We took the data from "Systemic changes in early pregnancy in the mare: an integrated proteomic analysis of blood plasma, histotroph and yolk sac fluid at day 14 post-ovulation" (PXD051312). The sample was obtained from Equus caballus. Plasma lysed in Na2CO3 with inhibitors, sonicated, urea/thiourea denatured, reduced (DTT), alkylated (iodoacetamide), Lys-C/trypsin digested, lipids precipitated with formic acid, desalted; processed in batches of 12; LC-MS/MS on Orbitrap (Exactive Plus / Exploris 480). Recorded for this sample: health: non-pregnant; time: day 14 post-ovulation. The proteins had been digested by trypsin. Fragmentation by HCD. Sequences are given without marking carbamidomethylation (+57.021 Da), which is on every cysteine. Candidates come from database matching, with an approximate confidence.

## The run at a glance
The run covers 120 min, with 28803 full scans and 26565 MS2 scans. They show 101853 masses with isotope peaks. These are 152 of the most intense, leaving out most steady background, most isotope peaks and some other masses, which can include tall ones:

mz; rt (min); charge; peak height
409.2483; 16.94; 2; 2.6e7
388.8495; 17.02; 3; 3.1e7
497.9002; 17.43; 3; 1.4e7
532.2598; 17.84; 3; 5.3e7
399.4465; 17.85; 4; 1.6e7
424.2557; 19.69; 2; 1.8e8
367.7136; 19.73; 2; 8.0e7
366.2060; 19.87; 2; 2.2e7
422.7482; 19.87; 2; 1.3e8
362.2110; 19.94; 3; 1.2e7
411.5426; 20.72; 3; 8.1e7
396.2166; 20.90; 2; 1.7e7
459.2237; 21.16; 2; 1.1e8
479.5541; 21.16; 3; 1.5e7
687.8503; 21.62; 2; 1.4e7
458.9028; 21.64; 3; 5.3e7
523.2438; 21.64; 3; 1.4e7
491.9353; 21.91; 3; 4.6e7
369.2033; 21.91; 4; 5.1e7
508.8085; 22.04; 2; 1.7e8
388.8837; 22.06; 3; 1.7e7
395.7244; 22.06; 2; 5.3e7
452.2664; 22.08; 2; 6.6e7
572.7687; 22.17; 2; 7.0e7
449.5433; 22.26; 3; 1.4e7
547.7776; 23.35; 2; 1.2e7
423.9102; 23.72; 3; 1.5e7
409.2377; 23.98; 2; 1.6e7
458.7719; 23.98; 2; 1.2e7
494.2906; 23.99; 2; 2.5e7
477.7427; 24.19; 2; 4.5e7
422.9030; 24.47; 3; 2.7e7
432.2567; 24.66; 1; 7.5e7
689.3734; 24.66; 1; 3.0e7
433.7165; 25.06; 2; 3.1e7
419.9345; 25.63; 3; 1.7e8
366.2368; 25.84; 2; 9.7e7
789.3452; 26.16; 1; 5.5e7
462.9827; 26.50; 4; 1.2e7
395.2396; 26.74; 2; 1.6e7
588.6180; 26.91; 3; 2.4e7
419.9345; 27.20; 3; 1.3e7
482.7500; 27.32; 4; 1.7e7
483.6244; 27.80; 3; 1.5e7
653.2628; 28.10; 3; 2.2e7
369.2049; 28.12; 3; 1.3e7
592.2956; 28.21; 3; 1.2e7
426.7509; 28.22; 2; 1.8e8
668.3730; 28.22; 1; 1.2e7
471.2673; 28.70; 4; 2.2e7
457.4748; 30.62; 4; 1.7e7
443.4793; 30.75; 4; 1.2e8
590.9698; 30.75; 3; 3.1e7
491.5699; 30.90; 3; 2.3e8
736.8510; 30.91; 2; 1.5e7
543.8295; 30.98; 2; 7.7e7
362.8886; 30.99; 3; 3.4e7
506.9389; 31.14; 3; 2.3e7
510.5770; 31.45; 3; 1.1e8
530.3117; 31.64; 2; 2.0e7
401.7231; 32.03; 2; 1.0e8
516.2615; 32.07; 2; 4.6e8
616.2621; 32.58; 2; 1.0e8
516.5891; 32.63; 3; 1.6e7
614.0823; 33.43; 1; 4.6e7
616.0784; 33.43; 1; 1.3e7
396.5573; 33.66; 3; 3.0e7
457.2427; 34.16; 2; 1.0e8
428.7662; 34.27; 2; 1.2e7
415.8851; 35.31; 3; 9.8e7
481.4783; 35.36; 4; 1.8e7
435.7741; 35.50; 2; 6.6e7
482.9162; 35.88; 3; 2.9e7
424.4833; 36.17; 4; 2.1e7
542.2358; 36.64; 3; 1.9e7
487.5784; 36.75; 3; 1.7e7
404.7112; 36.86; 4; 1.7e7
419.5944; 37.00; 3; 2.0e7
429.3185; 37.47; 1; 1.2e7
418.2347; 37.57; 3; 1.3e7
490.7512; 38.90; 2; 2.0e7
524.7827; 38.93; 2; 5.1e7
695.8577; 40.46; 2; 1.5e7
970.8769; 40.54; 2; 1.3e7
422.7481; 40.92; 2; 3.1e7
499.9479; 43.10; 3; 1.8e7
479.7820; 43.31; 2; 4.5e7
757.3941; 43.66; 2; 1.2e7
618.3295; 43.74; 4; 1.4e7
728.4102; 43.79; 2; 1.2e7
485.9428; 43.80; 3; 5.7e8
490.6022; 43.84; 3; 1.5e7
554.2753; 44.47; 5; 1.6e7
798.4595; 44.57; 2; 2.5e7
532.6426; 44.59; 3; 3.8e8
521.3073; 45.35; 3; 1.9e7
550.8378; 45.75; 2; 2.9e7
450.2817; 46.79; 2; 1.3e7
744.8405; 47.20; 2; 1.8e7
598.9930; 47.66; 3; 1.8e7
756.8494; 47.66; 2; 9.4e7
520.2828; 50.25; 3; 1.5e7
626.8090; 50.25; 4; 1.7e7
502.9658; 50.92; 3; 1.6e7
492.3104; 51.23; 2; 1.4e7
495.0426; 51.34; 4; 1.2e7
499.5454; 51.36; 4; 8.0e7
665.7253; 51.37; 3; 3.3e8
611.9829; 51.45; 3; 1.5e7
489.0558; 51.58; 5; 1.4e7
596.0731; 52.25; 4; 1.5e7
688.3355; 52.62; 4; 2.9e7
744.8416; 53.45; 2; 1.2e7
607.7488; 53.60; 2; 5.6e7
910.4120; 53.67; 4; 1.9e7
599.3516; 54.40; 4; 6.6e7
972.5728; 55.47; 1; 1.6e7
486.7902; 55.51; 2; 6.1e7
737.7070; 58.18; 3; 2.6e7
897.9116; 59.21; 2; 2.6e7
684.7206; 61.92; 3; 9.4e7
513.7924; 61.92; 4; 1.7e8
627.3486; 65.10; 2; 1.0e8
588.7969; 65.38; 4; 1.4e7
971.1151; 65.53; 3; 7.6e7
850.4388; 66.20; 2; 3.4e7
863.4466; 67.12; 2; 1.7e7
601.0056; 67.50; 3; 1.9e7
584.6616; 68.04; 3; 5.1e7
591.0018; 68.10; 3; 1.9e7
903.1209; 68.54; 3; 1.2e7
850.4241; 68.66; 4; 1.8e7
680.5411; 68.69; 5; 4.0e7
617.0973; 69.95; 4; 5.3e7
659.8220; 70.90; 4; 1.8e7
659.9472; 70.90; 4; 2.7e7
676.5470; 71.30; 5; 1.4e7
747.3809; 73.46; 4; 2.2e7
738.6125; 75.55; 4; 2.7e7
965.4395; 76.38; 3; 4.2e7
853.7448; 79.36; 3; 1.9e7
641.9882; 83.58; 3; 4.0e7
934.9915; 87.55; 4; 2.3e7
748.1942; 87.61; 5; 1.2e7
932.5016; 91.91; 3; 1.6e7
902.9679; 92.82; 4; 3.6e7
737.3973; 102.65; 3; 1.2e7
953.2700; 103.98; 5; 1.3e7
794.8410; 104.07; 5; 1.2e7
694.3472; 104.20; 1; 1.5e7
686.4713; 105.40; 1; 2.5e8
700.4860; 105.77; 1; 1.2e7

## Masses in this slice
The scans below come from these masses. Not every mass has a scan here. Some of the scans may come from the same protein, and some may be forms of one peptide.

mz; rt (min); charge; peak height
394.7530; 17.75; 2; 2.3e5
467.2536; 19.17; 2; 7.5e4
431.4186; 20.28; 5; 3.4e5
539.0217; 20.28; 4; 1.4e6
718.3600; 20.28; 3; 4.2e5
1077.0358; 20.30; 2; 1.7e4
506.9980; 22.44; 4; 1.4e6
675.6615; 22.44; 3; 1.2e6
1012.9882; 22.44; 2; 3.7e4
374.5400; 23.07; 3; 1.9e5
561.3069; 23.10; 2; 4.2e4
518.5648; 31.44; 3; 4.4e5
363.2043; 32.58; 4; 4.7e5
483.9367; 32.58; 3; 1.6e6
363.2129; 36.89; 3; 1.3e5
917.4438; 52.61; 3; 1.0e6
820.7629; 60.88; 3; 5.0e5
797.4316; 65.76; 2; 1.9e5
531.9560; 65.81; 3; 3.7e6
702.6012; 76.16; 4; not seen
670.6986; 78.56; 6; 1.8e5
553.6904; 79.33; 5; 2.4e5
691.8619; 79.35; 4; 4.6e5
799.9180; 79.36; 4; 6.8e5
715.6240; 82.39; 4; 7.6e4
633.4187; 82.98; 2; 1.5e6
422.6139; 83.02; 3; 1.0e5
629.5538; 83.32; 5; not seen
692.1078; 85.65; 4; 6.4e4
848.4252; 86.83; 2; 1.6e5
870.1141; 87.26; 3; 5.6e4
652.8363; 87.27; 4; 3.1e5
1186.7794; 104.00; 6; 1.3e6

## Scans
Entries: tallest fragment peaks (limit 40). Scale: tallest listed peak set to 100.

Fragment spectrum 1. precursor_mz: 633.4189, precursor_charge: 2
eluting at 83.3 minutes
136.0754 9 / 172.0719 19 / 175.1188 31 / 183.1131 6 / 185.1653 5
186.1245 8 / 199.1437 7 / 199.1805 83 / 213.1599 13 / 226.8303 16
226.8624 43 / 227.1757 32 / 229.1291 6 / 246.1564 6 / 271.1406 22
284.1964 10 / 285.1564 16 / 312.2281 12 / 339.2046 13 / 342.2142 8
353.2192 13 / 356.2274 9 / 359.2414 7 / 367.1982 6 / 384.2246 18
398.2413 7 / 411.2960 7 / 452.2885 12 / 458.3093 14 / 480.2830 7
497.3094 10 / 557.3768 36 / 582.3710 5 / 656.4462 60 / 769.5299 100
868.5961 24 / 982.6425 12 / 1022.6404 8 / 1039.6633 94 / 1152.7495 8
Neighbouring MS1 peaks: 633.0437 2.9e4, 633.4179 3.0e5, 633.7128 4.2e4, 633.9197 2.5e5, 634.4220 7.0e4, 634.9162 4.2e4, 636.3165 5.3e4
Likeliest peptide: LLGNVLVVVLAR - 99%
Peak annotations:
| m/z | ion |
|---|---|
| 172.07 | internal GN |
| 175.12 | y1 |
| 185.17 | internal VL-28 |
| 199.14 | internal VV |
| 199.18 | a2 |
| 213.16 | internal VL |
| 227.18 | b2 |
| 229.13 | y2-17 |
| 246.16 | y2 |
| 271.14 | internal GNV |
| 284.20 | b3 |
| 285.16 | internal LGN |
| 312.23 | internal VLV |
| 342.21 | y3-17 |
| 359.24 | y3 |
| 384.22 | internal LGNV |
| 398.24 | b4 |
| 411.30 | internal VLVV |
| 458.31 | y4 |
| 480.28 | b5-17 |
| 497.31 | b5 |
| 557.38 | y5 |
| 656.45 | y6 |
| 769.53 | y7 |
| 868.60 | y8 |
| 982.64 | y9 |
| 1022.64 | y10-17 |
| 1039.66 | y10 |
| 1152.75 | y11 |

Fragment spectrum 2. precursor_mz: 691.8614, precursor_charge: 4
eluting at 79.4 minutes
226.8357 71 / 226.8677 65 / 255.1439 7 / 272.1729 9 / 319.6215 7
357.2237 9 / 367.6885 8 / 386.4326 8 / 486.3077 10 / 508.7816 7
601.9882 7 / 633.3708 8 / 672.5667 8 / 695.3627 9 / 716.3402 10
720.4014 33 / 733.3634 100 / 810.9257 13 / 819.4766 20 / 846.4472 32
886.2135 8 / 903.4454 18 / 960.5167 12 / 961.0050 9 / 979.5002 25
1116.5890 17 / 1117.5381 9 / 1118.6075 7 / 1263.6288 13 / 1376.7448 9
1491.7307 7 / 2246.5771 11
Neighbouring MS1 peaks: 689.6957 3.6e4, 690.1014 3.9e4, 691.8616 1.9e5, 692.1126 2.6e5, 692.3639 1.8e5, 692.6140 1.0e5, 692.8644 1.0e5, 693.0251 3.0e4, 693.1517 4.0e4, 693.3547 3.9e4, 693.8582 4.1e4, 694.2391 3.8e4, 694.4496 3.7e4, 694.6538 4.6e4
Likeliest peptide: RSLFNDLIADKDLFHCVSFTLPR - 99%
Peak annotations:
| m/z | ion |
|---|---|
| 255.14 | y2-17 |
| 272.17 | y2 |
| 357.22 | b3 |
| 486.31 | y4 |
| 633.37 | y5 |
| 716.34 | b6-17 |
| 720.40 | y6 |
| 733.36 | b6 |
| 819.48 | y7 |
| 846.45 | b7 |
| 903.45 | y15(2+) |
| 979.50 | y8 |
| 1263.63 | y10 |
| 1491.73 | y12 |

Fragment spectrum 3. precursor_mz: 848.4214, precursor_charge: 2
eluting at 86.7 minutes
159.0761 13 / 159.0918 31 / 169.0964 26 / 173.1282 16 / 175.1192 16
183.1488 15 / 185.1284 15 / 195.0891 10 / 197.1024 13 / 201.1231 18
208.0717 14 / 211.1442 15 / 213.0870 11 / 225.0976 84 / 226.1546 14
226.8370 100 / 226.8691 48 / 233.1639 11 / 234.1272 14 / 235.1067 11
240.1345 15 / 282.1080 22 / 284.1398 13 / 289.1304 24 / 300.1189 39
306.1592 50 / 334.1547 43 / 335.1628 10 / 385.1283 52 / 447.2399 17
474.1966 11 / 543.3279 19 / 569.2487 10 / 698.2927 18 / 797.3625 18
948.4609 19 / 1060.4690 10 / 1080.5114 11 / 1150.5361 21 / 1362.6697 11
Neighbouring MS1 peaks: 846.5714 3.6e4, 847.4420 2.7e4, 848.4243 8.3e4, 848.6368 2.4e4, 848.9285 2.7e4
Likeliest peptide: WFLVAMGSTCPWLK - 90%
Peak annotations:
| m/z | ion |
|---|---|
| 159.09 | Imm-W |
| 306.16 | a2 |
| 334.15 | b2 |
| 447.24 | b3 |
| 543.33 | y4 |
| 948.46 | y8 |
| 1150.54 | y10 |

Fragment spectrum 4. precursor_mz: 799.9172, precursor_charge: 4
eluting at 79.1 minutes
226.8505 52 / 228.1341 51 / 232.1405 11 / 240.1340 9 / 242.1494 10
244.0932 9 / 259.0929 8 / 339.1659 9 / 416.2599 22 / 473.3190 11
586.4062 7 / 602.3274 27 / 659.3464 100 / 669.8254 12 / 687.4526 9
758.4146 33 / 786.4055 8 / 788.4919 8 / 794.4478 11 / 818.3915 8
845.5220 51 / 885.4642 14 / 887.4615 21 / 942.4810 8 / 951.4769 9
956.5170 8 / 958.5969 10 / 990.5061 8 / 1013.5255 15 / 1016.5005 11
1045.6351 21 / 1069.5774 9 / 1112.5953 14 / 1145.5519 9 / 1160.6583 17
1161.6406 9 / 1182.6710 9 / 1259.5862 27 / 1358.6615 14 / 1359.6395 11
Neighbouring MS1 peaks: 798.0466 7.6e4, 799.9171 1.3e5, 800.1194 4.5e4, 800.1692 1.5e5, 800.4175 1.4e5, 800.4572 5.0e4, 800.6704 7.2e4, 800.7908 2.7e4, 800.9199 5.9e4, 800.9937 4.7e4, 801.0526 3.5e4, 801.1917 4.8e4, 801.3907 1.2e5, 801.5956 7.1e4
Likeliest peptide: VQLSGEEKAAVLALWDKVNEEEVGGEALGR - 99%
Peak annotations:
| m/z | ion |
|---|---|
| 228.13 | b2 |
| 232.14 | y2 |
| 242.15 | internal QL |
| 244.09 | internal NE |
| 259.09 | internal EE |
| 416.26 | y4 |
| 602.33 | y6 |
| 659.35 | y7 |
| 758.41 | y8 |
| 887.46 | y9 |
| 942.48 | b9 |
| 951.48 | b27(3+) |
| 990.51 | y28(3+) |
| 1013.53 | b10 |
| 1016.50 | y10 |
| 1112.60 | b11 |
| 1145.55 | y11 |
| 1259.59 | y12 |
| 1358.66 | y13 |

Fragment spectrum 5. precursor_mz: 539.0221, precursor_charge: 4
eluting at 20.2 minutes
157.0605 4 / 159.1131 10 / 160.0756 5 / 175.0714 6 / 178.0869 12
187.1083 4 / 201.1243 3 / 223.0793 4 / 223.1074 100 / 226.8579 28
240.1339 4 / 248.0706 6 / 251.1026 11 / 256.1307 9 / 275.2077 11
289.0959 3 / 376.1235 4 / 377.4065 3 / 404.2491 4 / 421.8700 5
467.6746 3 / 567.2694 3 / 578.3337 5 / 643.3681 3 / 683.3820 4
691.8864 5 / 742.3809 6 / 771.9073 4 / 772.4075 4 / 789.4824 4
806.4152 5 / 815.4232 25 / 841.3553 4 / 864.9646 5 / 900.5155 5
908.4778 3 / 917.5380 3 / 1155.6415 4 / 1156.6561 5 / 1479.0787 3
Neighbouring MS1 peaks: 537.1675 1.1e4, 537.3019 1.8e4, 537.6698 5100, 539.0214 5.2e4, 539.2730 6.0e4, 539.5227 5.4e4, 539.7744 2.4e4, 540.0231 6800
Likeliest peptide: SYSSVSCQVTHQGKTVEKK - 99%
Peak annotations:
| m/z | ion |
|---|---|
| 157.06 | internal SS-18 |
| 159.11 | internal SV-28 |
| 175.07 | internal SS |
| 187.11 | internal SV |
| 201.12 | internal VT |
| 223.11 | a2 |
| 248.07 | internal SC |
| 251.10 | b2 |
| 275.21 | y2 |
| 289.10 | internal CQ |
| 404.25 | y3 |
| 578.33 | y10(2+) |
| 683.38 | y12-17(2+) |
| 691.89 | y12(2+) |
| 771.91 | y13(2+) |
| 772.41 | y13(2+)+i |
| 789.48 | y7 |
| 806.42 | y14-18(2+) |
| 815.42 | y14(2+) |
| 864.96 | y15(2+) |
| 900.52 | y8-17 |
| 908.48 | y16(2+) |
| 917.54 | y8 |
| 1155.64 | y10 |

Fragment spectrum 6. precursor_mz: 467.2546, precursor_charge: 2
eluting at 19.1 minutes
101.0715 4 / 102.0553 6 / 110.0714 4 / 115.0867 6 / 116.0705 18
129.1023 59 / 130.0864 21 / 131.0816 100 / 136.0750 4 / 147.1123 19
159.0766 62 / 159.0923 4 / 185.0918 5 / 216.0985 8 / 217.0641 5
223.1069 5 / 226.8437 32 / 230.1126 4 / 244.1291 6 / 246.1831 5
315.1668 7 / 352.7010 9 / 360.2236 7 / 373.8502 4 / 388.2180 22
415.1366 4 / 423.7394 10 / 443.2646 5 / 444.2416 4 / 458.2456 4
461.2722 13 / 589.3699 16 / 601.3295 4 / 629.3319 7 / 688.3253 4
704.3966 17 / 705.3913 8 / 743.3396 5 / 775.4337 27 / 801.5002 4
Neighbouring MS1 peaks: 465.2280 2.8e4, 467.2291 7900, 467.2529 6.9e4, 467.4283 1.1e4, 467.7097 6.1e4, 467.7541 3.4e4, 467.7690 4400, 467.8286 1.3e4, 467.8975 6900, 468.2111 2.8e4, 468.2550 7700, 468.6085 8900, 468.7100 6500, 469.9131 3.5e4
Likeliest peptide: SAADKTNVK - 99%
Peak annotations:
| m/z | ion |
|---|---|
| 129.10 | y1-18 |
| 130.09 | y1-17 |
| 131.08 | a2 |
| 147.11 | y1 |
| 159.08 | b2 |
| 216.10 | internal TN |
| 230.11 | b3 |
| 244.13 | internal DK |
| 246.18 | y2 |
| 315.17 | internal ADK |
| 352.70 | y6(2+) |
| 360.22 | y3 |
| 388.22 | y7(2+) |
| 423.74 | y8(2+) |
| 443.26 | y4-18 |
| 444.24 | y4-17 |
| 458.25 | parent-18(2+) |
| 461.27 | y4 |
| 589.37 | y5 |
| 688.33 | b7 |
| 704.40 | y6 |
| 775.43 | y7 |

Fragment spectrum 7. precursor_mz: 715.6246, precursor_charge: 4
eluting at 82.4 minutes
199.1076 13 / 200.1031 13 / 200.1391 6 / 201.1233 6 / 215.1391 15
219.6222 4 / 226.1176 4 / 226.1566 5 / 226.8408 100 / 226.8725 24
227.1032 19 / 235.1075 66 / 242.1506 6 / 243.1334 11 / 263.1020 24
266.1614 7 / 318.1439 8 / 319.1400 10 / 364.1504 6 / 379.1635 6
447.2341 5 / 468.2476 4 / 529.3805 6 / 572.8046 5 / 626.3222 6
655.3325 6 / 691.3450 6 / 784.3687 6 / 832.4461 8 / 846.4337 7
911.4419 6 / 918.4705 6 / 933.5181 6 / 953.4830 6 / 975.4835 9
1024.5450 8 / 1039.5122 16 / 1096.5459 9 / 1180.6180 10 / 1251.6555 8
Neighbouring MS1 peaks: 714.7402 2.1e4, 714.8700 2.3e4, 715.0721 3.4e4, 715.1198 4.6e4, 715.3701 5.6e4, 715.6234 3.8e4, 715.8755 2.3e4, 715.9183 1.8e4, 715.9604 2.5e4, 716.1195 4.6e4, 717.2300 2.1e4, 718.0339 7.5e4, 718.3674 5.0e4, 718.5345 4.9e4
Likeliest peptide: DFTPELQASYQKVVAGVANALAHKYH as its M+2 isotope - 90%
Peak annotations:
| m/z | ion |
|---|---|
| 235.11 | a2 |
| 263.10 | b2 |
| 319.14 | y2 |
| 364.15 | b3 |
| 379.16 | internal SYQ |
| 447.23 | y3 |
| 468.25 | internal PELQ |
| 626.32 | y12(2+) |
| 655.33 | y5 |
| 953.48 | y8 |
| 1024.55 | y9 |
| 1180.62 | y11 |
| 1251.66 | y12 |

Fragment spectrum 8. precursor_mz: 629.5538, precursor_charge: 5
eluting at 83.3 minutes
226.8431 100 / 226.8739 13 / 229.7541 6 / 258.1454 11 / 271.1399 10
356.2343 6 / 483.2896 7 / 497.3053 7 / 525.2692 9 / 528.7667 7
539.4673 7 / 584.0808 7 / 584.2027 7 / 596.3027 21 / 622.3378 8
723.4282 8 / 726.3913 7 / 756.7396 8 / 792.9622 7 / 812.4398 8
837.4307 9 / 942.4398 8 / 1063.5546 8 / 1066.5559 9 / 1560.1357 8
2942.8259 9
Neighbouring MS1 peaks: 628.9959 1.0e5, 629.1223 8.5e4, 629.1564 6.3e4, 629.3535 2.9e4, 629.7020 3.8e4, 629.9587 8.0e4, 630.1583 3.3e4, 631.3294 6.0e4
Likeliest peptide: LLGNVLVVVLARHFGKDFTPELQASYQK as its M+1 isotope - 60%
Peak annotations:
| m/z | ion |
|---|---|
| 258.15 | y2-17 |
| 271.14 | internal GNV |
| 497.31 | b5 |
| 525.27 | y4 |
| 596.30 | y5 |
| 837.43 | y7 |
| 1063.55 | y9 |

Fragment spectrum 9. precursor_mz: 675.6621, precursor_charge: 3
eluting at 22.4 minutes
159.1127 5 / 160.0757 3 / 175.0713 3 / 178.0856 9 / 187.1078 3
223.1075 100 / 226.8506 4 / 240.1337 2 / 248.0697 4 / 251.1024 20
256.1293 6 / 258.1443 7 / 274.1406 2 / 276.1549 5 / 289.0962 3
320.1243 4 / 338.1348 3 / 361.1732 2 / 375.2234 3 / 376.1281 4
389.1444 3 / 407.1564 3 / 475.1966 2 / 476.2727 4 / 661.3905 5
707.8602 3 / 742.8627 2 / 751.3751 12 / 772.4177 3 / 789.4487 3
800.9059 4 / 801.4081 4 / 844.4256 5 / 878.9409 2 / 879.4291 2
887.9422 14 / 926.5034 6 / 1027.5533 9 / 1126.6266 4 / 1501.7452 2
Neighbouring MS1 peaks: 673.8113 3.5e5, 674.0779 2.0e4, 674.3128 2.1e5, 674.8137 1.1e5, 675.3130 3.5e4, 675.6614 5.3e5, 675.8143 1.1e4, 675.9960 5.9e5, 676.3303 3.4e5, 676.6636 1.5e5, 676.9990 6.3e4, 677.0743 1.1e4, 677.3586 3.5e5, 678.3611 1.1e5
Relative to scan 5, the neutral mass is about 128.09 Da lighter. Shared peaks include that scan's b2. Moved by the same mass, divided by the ion's charge: scan 5's y3 to 276.15 (y2 here), y7 to 661.39 (y6 here), y8 to 789.45 (y7 here), y10 to 1027.55 (y9 here), y13(2+) to 707.86 (y12(2+) here).
Likeliest peptide: SYSSVSCQVTHQGKTVEK - 99%
Peak annotations:
| m/z | ion |
|---|---|
| 159.11 | internal SV-28 |
| 175.07 | internal SS |
| 187.11 | internal SV |
| 223.11 | a2 |
| 248.07 | internal SC |
| 251.10 | b2 |
| 256.13 | internal SSV-18 |
| 258.14 | y2-18 |
| 274.14 | internal SSV |
| 276.15 | y2 |
| 289.10 | internal CQ |
| 320.12 | b3-18 |
| 338.13 | b3 |
| 361.17 | internal SSVS |
| 375.22 | y3 |
| 376.13 | internal SCQ |
| 407.16 | b4-18 |
| 475.20 | internal VSCQ |
| 476.27 | y4 |
| 661.39 | y6 |
| 707.86 | y12(2+) |
| 742.86 | y13-17(2+) |
| 751.38 | y13(2+) |
| 772.42 | y7-17 |
| 789.45 | y7 |
| 800.91 | y14(2+) |
| 801.41 | y14(2+)+i |
| 844.43 | y15(2+) |
| 878.94 | y16-18(2+) |
| 879.43 | y16-17(2+) |
| 887.94 | y16(2+) |
| 926.50 | y8 |
| 1027.55 | y9 |
| 1126.63 | y10 |
| 1501.75 | y13 |

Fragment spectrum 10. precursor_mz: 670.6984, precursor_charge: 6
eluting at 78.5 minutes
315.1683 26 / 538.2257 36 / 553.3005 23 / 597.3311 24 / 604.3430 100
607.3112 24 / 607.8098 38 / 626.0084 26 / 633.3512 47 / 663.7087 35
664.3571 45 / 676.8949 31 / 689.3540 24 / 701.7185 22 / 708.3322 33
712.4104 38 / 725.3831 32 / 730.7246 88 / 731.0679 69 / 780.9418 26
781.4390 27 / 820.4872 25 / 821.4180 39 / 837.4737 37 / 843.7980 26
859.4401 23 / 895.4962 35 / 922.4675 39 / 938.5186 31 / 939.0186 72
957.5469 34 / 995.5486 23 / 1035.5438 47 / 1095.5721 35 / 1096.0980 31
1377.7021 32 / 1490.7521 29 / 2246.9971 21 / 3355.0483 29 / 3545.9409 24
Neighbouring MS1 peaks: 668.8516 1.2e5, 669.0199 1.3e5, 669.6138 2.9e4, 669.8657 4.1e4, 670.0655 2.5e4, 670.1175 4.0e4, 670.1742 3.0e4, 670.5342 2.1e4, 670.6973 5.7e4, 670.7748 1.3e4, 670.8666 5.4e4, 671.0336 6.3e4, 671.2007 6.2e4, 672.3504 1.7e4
Likeliest peptide: VGDALTLAVGHLDDLPGALSNLSDLHAHKLRVDPVNFK as its M+1 isotope - 75%; alternatively VGDALTLAVGHLDDLPGALSN(+0.98)LSDLHAHKLRVDPVNFK - 15%
Deamidation and a 13C precursor both add about 1 Da.
Peak annotations (best match):
| m/z | ion |
|---|---|
| 315.17 | internal LSN |
| 604.34 | y5 |
| 626.01 | y16(3+) |
| 663.71 | y17(3+) |
| 676.89 | y11(2+) |
| 689.35 | b14(2+) |
| 701.72 | y18(3+) |
| 712.41 | y12(2+) |
| 730.72 | y19(3+) |
| 780.94 | y13(2+) |
| 781.44 | y13(2+)+i |
| 837.47 | y14(2+) |
| 938.52 | y16(2+) |
| 939.02 | y16(2+)+i |
| 995.55 | y27(3+) |
| 1095.57 | y19(2+) |
| 1377.70 | b14 |
| 3545.94 | y33-17 |

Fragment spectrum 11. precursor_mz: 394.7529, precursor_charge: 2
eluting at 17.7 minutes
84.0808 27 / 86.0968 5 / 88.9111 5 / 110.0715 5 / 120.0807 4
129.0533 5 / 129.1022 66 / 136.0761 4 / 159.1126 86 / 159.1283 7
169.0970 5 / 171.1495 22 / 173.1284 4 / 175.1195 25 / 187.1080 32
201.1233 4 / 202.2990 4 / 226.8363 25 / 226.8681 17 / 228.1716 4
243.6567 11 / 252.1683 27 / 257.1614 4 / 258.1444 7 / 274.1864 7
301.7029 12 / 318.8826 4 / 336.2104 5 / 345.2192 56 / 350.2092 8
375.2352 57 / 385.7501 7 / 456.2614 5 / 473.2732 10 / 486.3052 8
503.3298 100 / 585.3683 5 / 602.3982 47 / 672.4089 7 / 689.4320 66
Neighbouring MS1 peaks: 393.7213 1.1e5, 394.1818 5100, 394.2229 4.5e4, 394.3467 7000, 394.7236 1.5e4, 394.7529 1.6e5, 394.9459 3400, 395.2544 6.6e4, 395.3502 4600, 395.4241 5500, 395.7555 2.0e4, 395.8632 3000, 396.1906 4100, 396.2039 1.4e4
Likeliest peptide: VSVKTVR - 99%
Peak annotations:
| m/z | ion |
|---|---|
| 84.08 | Imm-K-17 |
| 159.11 | a2 |
| 169.10 | b2-18 |
| 173.13 | internal TV-28 |
| 175.12 | y1 |
| 187.11 | b2 |
| 201.12 | internal TV |
| 228.17 | internal VK |
| 243.66 | y4-17(2+) |
| 252.17 | y4(2+) |
| 257.16 | y2-17 |
| 274.19 | y2 |
| 301.70 | y5(2+) |
| 336.21 | y6-18(2+) |
| 345.22 | y6(2+) |
| 375.24 | y3 |
| 385.75 | parent-18(2+) |
| 486.31 | y4-17 |
| 503.33 | y4 |
| 585.37 | y5-17 |
| 602.40 | y5 |
| 672.41 | y6-17 |
| 689.43 | y6 |

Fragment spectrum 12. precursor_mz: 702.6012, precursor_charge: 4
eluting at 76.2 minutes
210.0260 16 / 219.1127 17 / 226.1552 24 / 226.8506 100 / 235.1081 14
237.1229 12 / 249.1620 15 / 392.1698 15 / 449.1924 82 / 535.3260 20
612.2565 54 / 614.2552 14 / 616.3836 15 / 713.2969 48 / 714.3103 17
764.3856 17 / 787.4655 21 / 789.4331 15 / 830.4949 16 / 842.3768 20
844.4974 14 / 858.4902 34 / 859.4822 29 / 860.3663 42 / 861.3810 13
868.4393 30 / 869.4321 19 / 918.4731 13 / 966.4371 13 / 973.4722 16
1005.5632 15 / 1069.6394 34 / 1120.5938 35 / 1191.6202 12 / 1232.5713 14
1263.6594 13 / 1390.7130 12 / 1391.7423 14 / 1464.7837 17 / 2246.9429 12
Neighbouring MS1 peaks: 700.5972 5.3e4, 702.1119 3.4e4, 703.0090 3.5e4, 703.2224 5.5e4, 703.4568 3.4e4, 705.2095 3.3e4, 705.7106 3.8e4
Likeliest peptide: AFIRLWAFDAAQGKCVLFTYGGCR - 99%
Peak annotations:
| m/z | ion |
|---|---|
| 219.11 | b2 |
| 392.17 | y3 |
| 449.19 | y4 |
| 612.26 | y5 |
| 713.30 | y6 |
| 787.47 | b6 |
| 842.38 | y7-18 |
| 858.49 | b7 |
| 860.37 | y7 |
| 868.44 | b15(2+) |
| 966.44 | y17-18(2+) |
| 973.47 | y8 |
| 1005.56 | b8 |
| 1120.59 | b9 |
| 1191.62 | b10 |
| 1232.57 | y10 |
| 1390.71 | b12 |

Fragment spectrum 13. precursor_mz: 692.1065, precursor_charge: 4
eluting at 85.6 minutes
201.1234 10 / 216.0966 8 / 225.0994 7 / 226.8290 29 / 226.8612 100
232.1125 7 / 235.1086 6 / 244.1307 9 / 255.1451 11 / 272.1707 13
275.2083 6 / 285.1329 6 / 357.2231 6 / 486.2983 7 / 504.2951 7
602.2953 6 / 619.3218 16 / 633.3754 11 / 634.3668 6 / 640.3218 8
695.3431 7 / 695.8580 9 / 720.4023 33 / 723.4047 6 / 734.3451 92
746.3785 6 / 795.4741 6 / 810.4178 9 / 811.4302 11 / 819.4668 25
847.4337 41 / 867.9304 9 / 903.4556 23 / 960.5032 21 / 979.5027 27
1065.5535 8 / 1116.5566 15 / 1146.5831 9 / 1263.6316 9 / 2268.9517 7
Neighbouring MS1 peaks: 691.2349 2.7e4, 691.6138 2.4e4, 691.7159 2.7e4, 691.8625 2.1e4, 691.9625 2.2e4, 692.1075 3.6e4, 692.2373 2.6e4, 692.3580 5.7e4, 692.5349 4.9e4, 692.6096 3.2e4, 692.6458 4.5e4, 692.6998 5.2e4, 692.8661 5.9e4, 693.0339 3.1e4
Against scan 2, the neutral mass is about 0.98 Da heavier. Recurring here: scan 2's y2, y4, y5, y6, y7, y8, y10 and y15(2+). Shifted by that mass: scan 2's b6 to 734.35, b7 to 847.43.
Likeliest peptide: RSLFN(+0.98)DLIADKDLFHCVSFTLPR - 99%
Peak annotations:
| m/z | ion |
|---|---|
| 201.12 | internal SL |
| 235.11 | internal SF |
| 244.13 | internal DK |
| 255.15 | y2-17 |
| 272.17 | y2 |
| 285.13 | internal FH |
| 357.22 | b3 |
| 486.30 | y4 |
| 504.30 | b4 |
| 602.30 | b5-17 |
| 619.32 | b5 |
| 633.38 | y5 |
| 640.32 | y16(3+) |
| 695.34 | b12(2+) |
| 720.40 | y6 |
| 734.35 | b6 |
| 746.38 | y12(2+) |
| 810.42 | y13(2+) |
| 819.47 | y7 |
| 847.43 | b7 |
| 867.93 | y14(2+) |
| 903.46 | y15(2+) |
| 960.50 | b8 |
| 979.50 | y8 |
| 1065.55 | y18-17(2+) |
| 1116.56 | y9 |
| 1146.58 | b10 |
| 1263.63 | y10 |

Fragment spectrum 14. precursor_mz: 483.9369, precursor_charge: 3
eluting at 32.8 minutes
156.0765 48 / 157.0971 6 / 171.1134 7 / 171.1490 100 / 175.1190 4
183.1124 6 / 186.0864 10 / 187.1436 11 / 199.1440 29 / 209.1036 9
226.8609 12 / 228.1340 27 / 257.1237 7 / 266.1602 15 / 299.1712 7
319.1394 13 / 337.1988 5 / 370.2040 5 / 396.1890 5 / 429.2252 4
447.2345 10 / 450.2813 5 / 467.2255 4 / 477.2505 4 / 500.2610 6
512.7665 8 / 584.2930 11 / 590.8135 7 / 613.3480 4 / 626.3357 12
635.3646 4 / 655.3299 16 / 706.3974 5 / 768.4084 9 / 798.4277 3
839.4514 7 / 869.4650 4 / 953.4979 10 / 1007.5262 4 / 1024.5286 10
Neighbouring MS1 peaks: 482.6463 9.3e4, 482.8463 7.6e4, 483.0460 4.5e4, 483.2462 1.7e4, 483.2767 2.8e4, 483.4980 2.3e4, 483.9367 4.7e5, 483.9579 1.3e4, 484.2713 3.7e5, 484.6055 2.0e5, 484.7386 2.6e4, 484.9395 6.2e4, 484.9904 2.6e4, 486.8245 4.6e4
Likeliest peptide: VVAGVANALAHKYH - 99%
Peak annotations:
| m/z | ion |
|---|---|
| 156.08 | y1 |
| 157.10 | internal GV |
| 171.11 | internal VA |
| 171.15 | a2 |
| 186.09 | internal AN |
| 199.14 | b2 |
| 209.10 | internal AH |
| 228.13 | internal VAG |
| 257.12 | internal ANA |
| 266.16 | internal HK |
| 299.17 | internal NAL |
| 319.14 | y2 |
| 337.20 | internal AHK |
| 429.23 | y3-18 |
| 447.23 | y3 |
| 450.28 | internal LAHK |
| 477.25 | y8(2+) |
| 500.26 | internal AHKY |
| 512.77 | y9(2+) |
| 584.29 | y4 |
| 590.81 | y11(2+) |
| 626.34 | y12(2+) |
| 655.33 | y5 |
| 768.41 | y6 |
| 839.45 | y7 |
| 953.50 | y8 |
| 1024.53 | y9 |

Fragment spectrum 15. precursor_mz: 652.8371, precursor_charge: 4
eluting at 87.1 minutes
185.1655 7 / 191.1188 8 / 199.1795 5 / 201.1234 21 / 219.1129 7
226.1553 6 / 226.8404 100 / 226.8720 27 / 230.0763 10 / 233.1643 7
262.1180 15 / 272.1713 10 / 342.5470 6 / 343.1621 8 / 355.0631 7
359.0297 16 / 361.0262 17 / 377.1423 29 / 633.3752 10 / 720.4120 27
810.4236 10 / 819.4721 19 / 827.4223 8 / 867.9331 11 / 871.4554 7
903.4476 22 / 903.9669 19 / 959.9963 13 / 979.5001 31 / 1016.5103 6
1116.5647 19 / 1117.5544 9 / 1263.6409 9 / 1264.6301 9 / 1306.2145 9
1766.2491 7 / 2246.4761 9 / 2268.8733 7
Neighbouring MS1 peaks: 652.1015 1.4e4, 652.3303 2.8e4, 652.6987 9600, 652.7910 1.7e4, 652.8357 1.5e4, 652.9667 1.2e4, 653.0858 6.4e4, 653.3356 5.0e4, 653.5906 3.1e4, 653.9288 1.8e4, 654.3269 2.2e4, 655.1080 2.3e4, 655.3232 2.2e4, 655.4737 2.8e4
Relative to scan 2, this peptide measures about 156.10 Da lighter. Recurring here: that scan's y2, y5, y6, y7, y8, y10 and y15(2+). Moved by the same mass: scan 2's b3 to 201.12 (b2 here).
Likeliest peptide: SLFNDLIADKDLFHCVSFTLPR - 99%
Peak annotations:
| m/z | ion |
|---|---|
| 201.12 | b2 |
| 272.17 | y2 |
| 343.16 | internal NDL |
| 633.38 | y5 |
| 720.41 | y6 |
| 810.42 | y13(2+) |
| 819.47 | y7 |
| 867.93 | y14(2+) |
| 903.45 | y15(2+) |
| 960.00 | y16(2+) |
| 979.50 | y8 |
| 1116.56 | y9 |
| 1263.64 | y10 |

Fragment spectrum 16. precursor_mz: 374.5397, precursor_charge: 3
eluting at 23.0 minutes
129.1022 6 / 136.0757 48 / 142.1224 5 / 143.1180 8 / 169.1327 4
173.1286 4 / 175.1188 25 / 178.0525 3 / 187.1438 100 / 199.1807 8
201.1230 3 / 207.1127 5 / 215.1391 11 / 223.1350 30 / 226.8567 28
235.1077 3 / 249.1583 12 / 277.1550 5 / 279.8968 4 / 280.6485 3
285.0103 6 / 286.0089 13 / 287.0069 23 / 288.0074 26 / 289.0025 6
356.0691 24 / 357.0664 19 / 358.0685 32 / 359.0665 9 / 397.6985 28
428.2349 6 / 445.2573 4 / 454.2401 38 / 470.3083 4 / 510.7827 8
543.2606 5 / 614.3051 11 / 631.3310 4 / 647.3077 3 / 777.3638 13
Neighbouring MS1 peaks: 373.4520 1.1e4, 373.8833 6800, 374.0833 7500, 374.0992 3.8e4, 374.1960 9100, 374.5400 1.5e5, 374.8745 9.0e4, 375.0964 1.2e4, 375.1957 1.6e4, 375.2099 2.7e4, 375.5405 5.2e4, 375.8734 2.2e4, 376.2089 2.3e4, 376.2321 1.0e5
Likeliest peptide: TLLTDSATTAK - 90%
Peak annotations:
| m/z | ion |
|---|---|
| 129.10 | y1-18 |
| 187.14 | a2 |
| 201.12 | y2-17 |
| 215.14 | b2 |
| 397.70 | y8(2+) |
| 454.24 | y9(2+) |
| 510.78 | y10(2+) |
| 631.33 | b6 |
| 777.36 | y8-17 |

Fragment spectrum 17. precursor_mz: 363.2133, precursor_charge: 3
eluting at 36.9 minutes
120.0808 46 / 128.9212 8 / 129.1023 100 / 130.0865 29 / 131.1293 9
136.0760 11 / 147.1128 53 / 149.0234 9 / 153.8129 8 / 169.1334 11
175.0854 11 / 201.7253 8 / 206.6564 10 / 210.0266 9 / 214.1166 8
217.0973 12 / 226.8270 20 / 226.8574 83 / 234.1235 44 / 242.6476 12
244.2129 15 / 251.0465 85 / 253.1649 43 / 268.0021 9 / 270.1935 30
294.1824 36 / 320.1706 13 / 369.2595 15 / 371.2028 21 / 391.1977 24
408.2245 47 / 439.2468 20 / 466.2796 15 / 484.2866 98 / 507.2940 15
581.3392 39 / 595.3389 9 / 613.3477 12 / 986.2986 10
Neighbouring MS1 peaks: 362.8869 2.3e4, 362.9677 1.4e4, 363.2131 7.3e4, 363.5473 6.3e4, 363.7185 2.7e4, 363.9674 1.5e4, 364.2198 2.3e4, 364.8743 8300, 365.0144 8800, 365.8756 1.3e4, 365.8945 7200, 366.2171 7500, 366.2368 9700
Likeliest peptide: LRVDPVNFK - 99%
Peak annotations:
| m/z | ion |
|---|---|
| 120.08 | Imm-F |
| 129.10 | y1-18 |
| 130.09 | y1-17 |
| 147.11 | y1 |
| 214.12 | internal VN |
| 242.65 | b4(2+) |
| 253.16 | b2-17 |
| 270.19 | b2 |
| 294.18 | y2 |
| 369.26 | b3 |
| 371.20 | internal RVD |
| 391.20 | y3-17 |
| 408.22 | y3 |
| 466.28 | b4-18 |
| 484.29 | b4 |
| 507.29 | y4 |
| 581.34 | b5 |

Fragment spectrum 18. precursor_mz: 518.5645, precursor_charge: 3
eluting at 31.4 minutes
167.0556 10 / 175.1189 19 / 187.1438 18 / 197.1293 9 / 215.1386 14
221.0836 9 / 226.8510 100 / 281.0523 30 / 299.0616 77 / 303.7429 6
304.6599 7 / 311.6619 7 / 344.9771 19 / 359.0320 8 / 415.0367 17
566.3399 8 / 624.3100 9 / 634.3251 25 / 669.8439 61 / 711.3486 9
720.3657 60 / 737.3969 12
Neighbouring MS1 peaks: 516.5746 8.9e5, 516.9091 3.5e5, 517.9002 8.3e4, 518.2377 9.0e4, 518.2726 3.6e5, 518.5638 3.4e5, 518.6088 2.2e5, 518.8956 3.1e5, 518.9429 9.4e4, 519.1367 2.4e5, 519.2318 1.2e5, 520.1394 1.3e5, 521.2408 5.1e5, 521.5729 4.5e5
Likeliest peptide: no confident match

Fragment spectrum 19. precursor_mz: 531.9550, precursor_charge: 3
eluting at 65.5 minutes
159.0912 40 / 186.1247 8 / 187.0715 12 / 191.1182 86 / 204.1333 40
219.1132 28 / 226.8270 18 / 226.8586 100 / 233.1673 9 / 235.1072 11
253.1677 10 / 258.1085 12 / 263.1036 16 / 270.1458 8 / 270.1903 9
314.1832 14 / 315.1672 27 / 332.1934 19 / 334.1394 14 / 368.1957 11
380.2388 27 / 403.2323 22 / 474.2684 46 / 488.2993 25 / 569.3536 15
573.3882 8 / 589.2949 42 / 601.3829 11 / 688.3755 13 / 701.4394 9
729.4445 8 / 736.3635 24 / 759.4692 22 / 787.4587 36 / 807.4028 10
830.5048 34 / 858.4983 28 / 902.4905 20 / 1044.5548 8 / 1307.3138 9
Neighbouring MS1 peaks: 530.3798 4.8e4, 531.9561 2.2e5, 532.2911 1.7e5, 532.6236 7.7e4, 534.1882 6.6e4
Relative to scan 12, the neutral mass is about 1213.53 Da lighter. Recurring here: scan 12's b2, b6 and b7.
Likeliest peptide: AFIRLWAFDAAQGK - 99%
Peak annotations:
| m/z | ion |
|---|---|
| 159.09 | Imm-W |
| 186.12 | y2-18 |
| 187.07 | internal DA |
| 191.12 | a2 |
| 204.13 | y2 |
| 219.11 | b2 |
| 235.11 | internal FD-28 |
| 258.11 | internal DAA |
| 263.10 | internal FD |
| 270.19 | internal IR |
| 314.18 | b3-18 |
| 315.17 | y3-17 |
| 332.19 | b3 |
| 334.14 | internal AFD |
| 403.23 | y4 |
| 474.27 | y5 |
| 488.30 | b4 |
| 569.35 | internal IRLW |
| 573.39 | a5 |
| 589.29 | y6 |
| 601.38 | b5 |
| 688.38 | y12(2+) |
| 736.36 | y7 |
| 759.47 | a6 |
| 787.46 | b6 |
| 807.40 | y8 |
| 830.50 | a7 |
| 858.50 | b7 |

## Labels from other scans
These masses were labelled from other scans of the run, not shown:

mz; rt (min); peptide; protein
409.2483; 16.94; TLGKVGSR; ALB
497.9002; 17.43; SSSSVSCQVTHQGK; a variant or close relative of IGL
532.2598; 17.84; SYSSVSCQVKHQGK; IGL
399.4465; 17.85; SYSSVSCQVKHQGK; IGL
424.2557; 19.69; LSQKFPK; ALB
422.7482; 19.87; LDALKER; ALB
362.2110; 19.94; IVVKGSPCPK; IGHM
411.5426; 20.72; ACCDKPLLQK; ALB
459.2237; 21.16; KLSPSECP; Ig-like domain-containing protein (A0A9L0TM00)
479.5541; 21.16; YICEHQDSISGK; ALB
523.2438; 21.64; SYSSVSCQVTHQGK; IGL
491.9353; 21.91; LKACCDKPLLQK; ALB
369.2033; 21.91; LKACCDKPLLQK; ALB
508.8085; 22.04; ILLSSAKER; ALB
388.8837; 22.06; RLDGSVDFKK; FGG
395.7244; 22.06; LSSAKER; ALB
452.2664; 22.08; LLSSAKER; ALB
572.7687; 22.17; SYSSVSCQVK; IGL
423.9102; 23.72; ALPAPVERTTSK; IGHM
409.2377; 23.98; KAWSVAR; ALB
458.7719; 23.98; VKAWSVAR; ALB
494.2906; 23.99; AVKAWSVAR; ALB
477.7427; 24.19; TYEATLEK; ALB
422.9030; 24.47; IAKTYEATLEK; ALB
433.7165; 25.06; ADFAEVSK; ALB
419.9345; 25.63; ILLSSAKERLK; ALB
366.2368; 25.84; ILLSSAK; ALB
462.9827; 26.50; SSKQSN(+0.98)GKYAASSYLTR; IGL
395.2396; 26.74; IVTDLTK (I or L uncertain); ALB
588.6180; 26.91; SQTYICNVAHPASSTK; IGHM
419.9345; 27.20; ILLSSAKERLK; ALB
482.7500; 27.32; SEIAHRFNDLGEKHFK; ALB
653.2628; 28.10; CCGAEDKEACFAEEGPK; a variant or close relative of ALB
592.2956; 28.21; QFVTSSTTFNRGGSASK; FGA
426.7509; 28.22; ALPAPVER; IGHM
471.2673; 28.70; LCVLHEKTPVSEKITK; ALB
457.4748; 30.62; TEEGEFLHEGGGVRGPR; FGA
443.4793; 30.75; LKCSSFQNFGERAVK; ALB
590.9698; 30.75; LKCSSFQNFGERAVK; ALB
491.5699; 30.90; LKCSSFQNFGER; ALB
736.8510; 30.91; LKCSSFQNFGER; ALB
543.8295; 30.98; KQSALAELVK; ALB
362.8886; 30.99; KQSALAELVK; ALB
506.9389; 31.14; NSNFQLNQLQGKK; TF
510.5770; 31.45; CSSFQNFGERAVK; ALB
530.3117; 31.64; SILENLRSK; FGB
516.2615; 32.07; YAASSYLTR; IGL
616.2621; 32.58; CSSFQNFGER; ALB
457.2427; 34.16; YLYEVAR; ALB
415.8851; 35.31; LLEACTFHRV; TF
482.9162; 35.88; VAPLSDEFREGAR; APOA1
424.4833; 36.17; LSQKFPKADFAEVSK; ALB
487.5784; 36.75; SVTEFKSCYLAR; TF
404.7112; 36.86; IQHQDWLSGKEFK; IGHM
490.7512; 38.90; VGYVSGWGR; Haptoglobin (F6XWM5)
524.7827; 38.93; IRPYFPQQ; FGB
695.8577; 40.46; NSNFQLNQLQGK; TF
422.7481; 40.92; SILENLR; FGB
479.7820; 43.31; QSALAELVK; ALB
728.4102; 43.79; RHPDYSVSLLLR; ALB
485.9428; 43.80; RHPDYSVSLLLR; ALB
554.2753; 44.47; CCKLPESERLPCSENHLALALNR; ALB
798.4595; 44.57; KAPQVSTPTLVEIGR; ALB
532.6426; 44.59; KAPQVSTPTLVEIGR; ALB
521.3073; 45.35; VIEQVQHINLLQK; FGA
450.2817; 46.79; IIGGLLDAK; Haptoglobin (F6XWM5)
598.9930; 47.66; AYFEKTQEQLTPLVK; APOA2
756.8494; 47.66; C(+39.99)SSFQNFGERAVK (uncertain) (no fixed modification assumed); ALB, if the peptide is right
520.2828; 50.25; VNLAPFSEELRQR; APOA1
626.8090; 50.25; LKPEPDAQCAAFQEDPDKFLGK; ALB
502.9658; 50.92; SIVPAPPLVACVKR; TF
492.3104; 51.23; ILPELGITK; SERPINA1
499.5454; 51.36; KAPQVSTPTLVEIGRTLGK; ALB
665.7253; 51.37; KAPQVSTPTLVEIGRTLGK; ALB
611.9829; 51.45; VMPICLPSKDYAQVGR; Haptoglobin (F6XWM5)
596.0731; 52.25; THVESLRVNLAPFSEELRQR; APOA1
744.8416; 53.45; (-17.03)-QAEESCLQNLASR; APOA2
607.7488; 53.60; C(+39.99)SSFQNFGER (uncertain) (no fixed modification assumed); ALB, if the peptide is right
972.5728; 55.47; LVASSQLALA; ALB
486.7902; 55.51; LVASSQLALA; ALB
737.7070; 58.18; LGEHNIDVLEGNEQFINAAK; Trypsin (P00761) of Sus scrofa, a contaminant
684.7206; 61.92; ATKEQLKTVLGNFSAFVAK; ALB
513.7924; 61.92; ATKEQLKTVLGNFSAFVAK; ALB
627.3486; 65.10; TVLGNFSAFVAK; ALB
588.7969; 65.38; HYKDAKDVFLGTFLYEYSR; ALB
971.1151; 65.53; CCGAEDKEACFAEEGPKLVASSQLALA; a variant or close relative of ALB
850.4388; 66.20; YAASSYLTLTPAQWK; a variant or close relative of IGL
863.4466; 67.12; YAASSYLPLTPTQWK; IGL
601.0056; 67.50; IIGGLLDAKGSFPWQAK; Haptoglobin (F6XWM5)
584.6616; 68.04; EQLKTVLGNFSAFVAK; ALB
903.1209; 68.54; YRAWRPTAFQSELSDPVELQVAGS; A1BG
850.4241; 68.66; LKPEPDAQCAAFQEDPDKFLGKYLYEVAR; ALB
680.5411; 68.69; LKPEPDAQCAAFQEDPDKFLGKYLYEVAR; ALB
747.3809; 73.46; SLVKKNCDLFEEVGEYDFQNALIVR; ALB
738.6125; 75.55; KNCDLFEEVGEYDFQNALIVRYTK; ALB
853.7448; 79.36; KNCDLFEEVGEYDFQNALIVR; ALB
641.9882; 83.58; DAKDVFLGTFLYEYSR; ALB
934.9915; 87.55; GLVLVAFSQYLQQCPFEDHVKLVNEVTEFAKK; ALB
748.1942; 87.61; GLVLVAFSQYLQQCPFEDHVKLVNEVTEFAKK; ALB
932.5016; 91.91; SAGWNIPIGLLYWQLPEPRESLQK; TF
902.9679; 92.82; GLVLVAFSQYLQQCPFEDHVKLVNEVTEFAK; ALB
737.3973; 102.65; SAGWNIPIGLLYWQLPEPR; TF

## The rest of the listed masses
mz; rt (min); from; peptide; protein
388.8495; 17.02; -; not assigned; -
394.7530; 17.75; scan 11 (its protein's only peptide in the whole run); VSVKTVR; Serotransferrin (A0A5F5PPA5) (rests on one peptide)
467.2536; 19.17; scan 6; SAADKTNVK; HBA (or a close relative)
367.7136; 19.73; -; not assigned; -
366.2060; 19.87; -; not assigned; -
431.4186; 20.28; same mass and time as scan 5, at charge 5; SYSSVSCQVTHQGKTVEKK; Ig-like domain-containing protein (A0A9L0RYU0)
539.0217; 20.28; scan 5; SYSSVSCQVTHQGKTVEKK; Ig-like domain-containing protein (A0A9L0RYU0)
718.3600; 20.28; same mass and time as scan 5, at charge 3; SYSSVSCQVTHQGKTVEKK; Ig-like domain-containing protein (A0A9L0RYU0)
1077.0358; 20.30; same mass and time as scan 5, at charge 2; SYSSVSCQVTHQGKTVEKK; Ig-like domain-containing protein (A0A9L0RYU0)
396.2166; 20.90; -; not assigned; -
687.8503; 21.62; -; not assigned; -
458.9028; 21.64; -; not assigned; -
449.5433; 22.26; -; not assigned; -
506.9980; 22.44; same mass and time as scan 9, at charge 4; SYSSVSCQVTHQGKTVEK; Ig-like domain-containing protein (A0A9L0RYU0)
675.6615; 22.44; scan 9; SYSSVSCQVTHQGKTVEK; Ig-like domain-containing protein (A0A9L0RYU0)
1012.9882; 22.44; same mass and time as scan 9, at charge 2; SYSSVSCQVTHQGKTVEK; Ig-like domain-containing protein (A0A9L0RYU0)
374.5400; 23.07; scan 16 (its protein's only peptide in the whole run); TLLTDSATTAK; MYO7A (rests on one peptide)
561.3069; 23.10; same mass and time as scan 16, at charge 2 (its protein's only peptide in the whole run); TLLTDSATTAK; MYO7A (rests on one peptide)
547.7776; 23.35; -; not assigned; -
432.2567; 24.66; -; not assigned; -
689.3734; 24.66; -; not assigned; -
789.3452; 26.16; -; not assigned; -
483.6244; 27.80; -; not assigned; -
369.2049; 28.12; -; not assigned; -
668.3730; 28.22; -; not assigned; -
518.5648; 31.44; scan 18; not assigned; -
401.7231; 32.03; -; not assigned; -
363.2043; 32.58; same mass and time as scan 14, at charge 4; VVAGVANALAHKYH; HBB (or a close relative)
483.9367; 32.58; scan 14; VVAGVANALAHKYH; HBB (or a close relative)
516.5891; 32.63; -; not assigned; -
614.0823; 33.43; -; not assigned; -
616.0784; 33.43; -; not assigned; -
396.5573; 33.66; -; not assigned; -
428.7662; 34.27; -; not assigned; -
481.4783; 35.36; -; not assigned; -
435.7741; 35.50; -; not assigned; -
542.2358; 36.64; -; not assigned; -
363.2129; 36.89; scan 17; LRVDPVNFK; HBA (or a close relative)
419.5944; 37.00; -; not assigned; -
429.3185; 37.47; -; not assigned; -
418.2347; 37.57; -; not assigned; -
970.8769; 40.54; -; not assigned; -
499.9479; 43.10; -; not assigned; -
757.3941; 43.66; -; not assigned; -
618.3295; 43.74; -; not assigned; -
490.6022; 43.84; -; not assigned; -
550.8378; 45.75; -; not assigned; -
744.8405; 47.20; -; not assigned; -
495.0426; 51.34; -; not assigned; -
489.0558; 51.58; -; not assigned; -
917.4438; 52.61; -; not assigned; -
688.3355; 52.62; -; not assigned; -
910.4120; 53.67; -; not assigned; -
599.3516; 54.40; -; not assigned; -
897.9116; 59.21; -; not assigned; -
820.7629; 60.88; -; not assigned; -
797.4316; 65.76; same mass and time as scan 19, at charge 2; AFIRLWAFDAAQGK; AMBP
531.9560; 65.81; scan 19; AFIRLWAFDAAQGK; AMBP
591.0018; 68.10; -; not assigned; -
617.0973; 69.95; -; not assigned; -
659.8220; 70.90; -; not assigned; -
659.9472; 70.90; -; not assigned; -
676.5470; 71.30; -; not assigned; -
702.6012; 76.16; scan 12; AFIRLWAFDAAQGKCVLFTYGGCR; AMBP
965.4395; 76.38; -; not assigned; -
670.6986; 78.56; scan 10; VGDALTLAVGHLDDLPGALSNLSDLHAHKLRVDPVNFK as its M+1 isotope (uncertain); HBA (or a close relative)
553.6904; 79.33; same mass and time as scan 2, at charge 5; RSLFNDLIADKDLFHCVSFTLPR; A2M
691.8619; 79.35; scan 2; RSLFNDLIADKDLFHCVSFTLPR; A2M
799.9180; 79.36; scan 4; VQLSGEEKAAVLALWDKVNEEEVGGEALGR; HBB (or a close relative)
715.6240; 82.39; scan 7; DFTPELQASYQKVVAGVANALAHKYH as its M+2 isotope; HBB (or a close relative)
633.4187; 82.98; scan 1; LLGNVLVVVLAR; HBB (or a close relative)
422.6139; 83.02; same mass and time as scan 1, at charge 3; LLGNVLVVVLAR; HBB (or a close relative)
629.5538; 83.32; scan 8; LLGNVLVVVLARHFGKDFTPELQASYQK as its M+1 isotope (uncertain); HBB (or a close relative), if the peptide is right
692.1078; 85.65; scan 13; RSLFN(+0.98)DLIADKDLFHCVSFTLPR; A2M
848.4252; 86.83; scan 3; WFLVAMGSTCPWLK; AMBP
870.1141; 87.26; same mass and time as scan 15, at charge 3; SLFNDLIADKDLFHCVSFTLPR; A2M
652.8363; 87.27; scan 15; SLFNDLIADKDLFHCVSFTLPR; A2M
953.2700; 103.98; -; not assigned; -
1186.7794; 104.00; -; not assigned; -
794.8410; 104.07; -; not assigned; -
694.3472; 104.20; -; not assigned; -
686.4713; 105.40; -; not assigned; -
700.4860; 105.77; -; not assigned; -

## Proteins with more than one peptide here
- Scans 1, 4, 7 and 14: 4 peptides of Hemoglobin subunit beta (HBB, P02062). These scans cover residues 1-30, 105-116 and 121-146 of its 146 residues. Scan 8 may belong here too.
- Scans 2, 13 and 15: 2 peptides of Alpha-2-macroglobulin (A2M, F6QAD8). These scans cover residues 71-93 of its 1467 residues.
- Scans 3, 12 and 19: 3 peptides of Protein AMBP (AMBP, A0A5F5PEG5). These scans cover residues 44-57 and 298-321 of its 352 residues.
- Scans 5 and 9: 2 peptides of Ig-like domain-containing protein (A0A9L0RYU0). These scans cover residues 124-142 of its 149 residues.
- Scans 6, 10 and 17: 3 peptides of Hemoglobin subunit alpha (HBA, P01958). These scans cover residues 4-12 and 63-100 of its 142 residues. 1 of the peptides could also come from a close relative.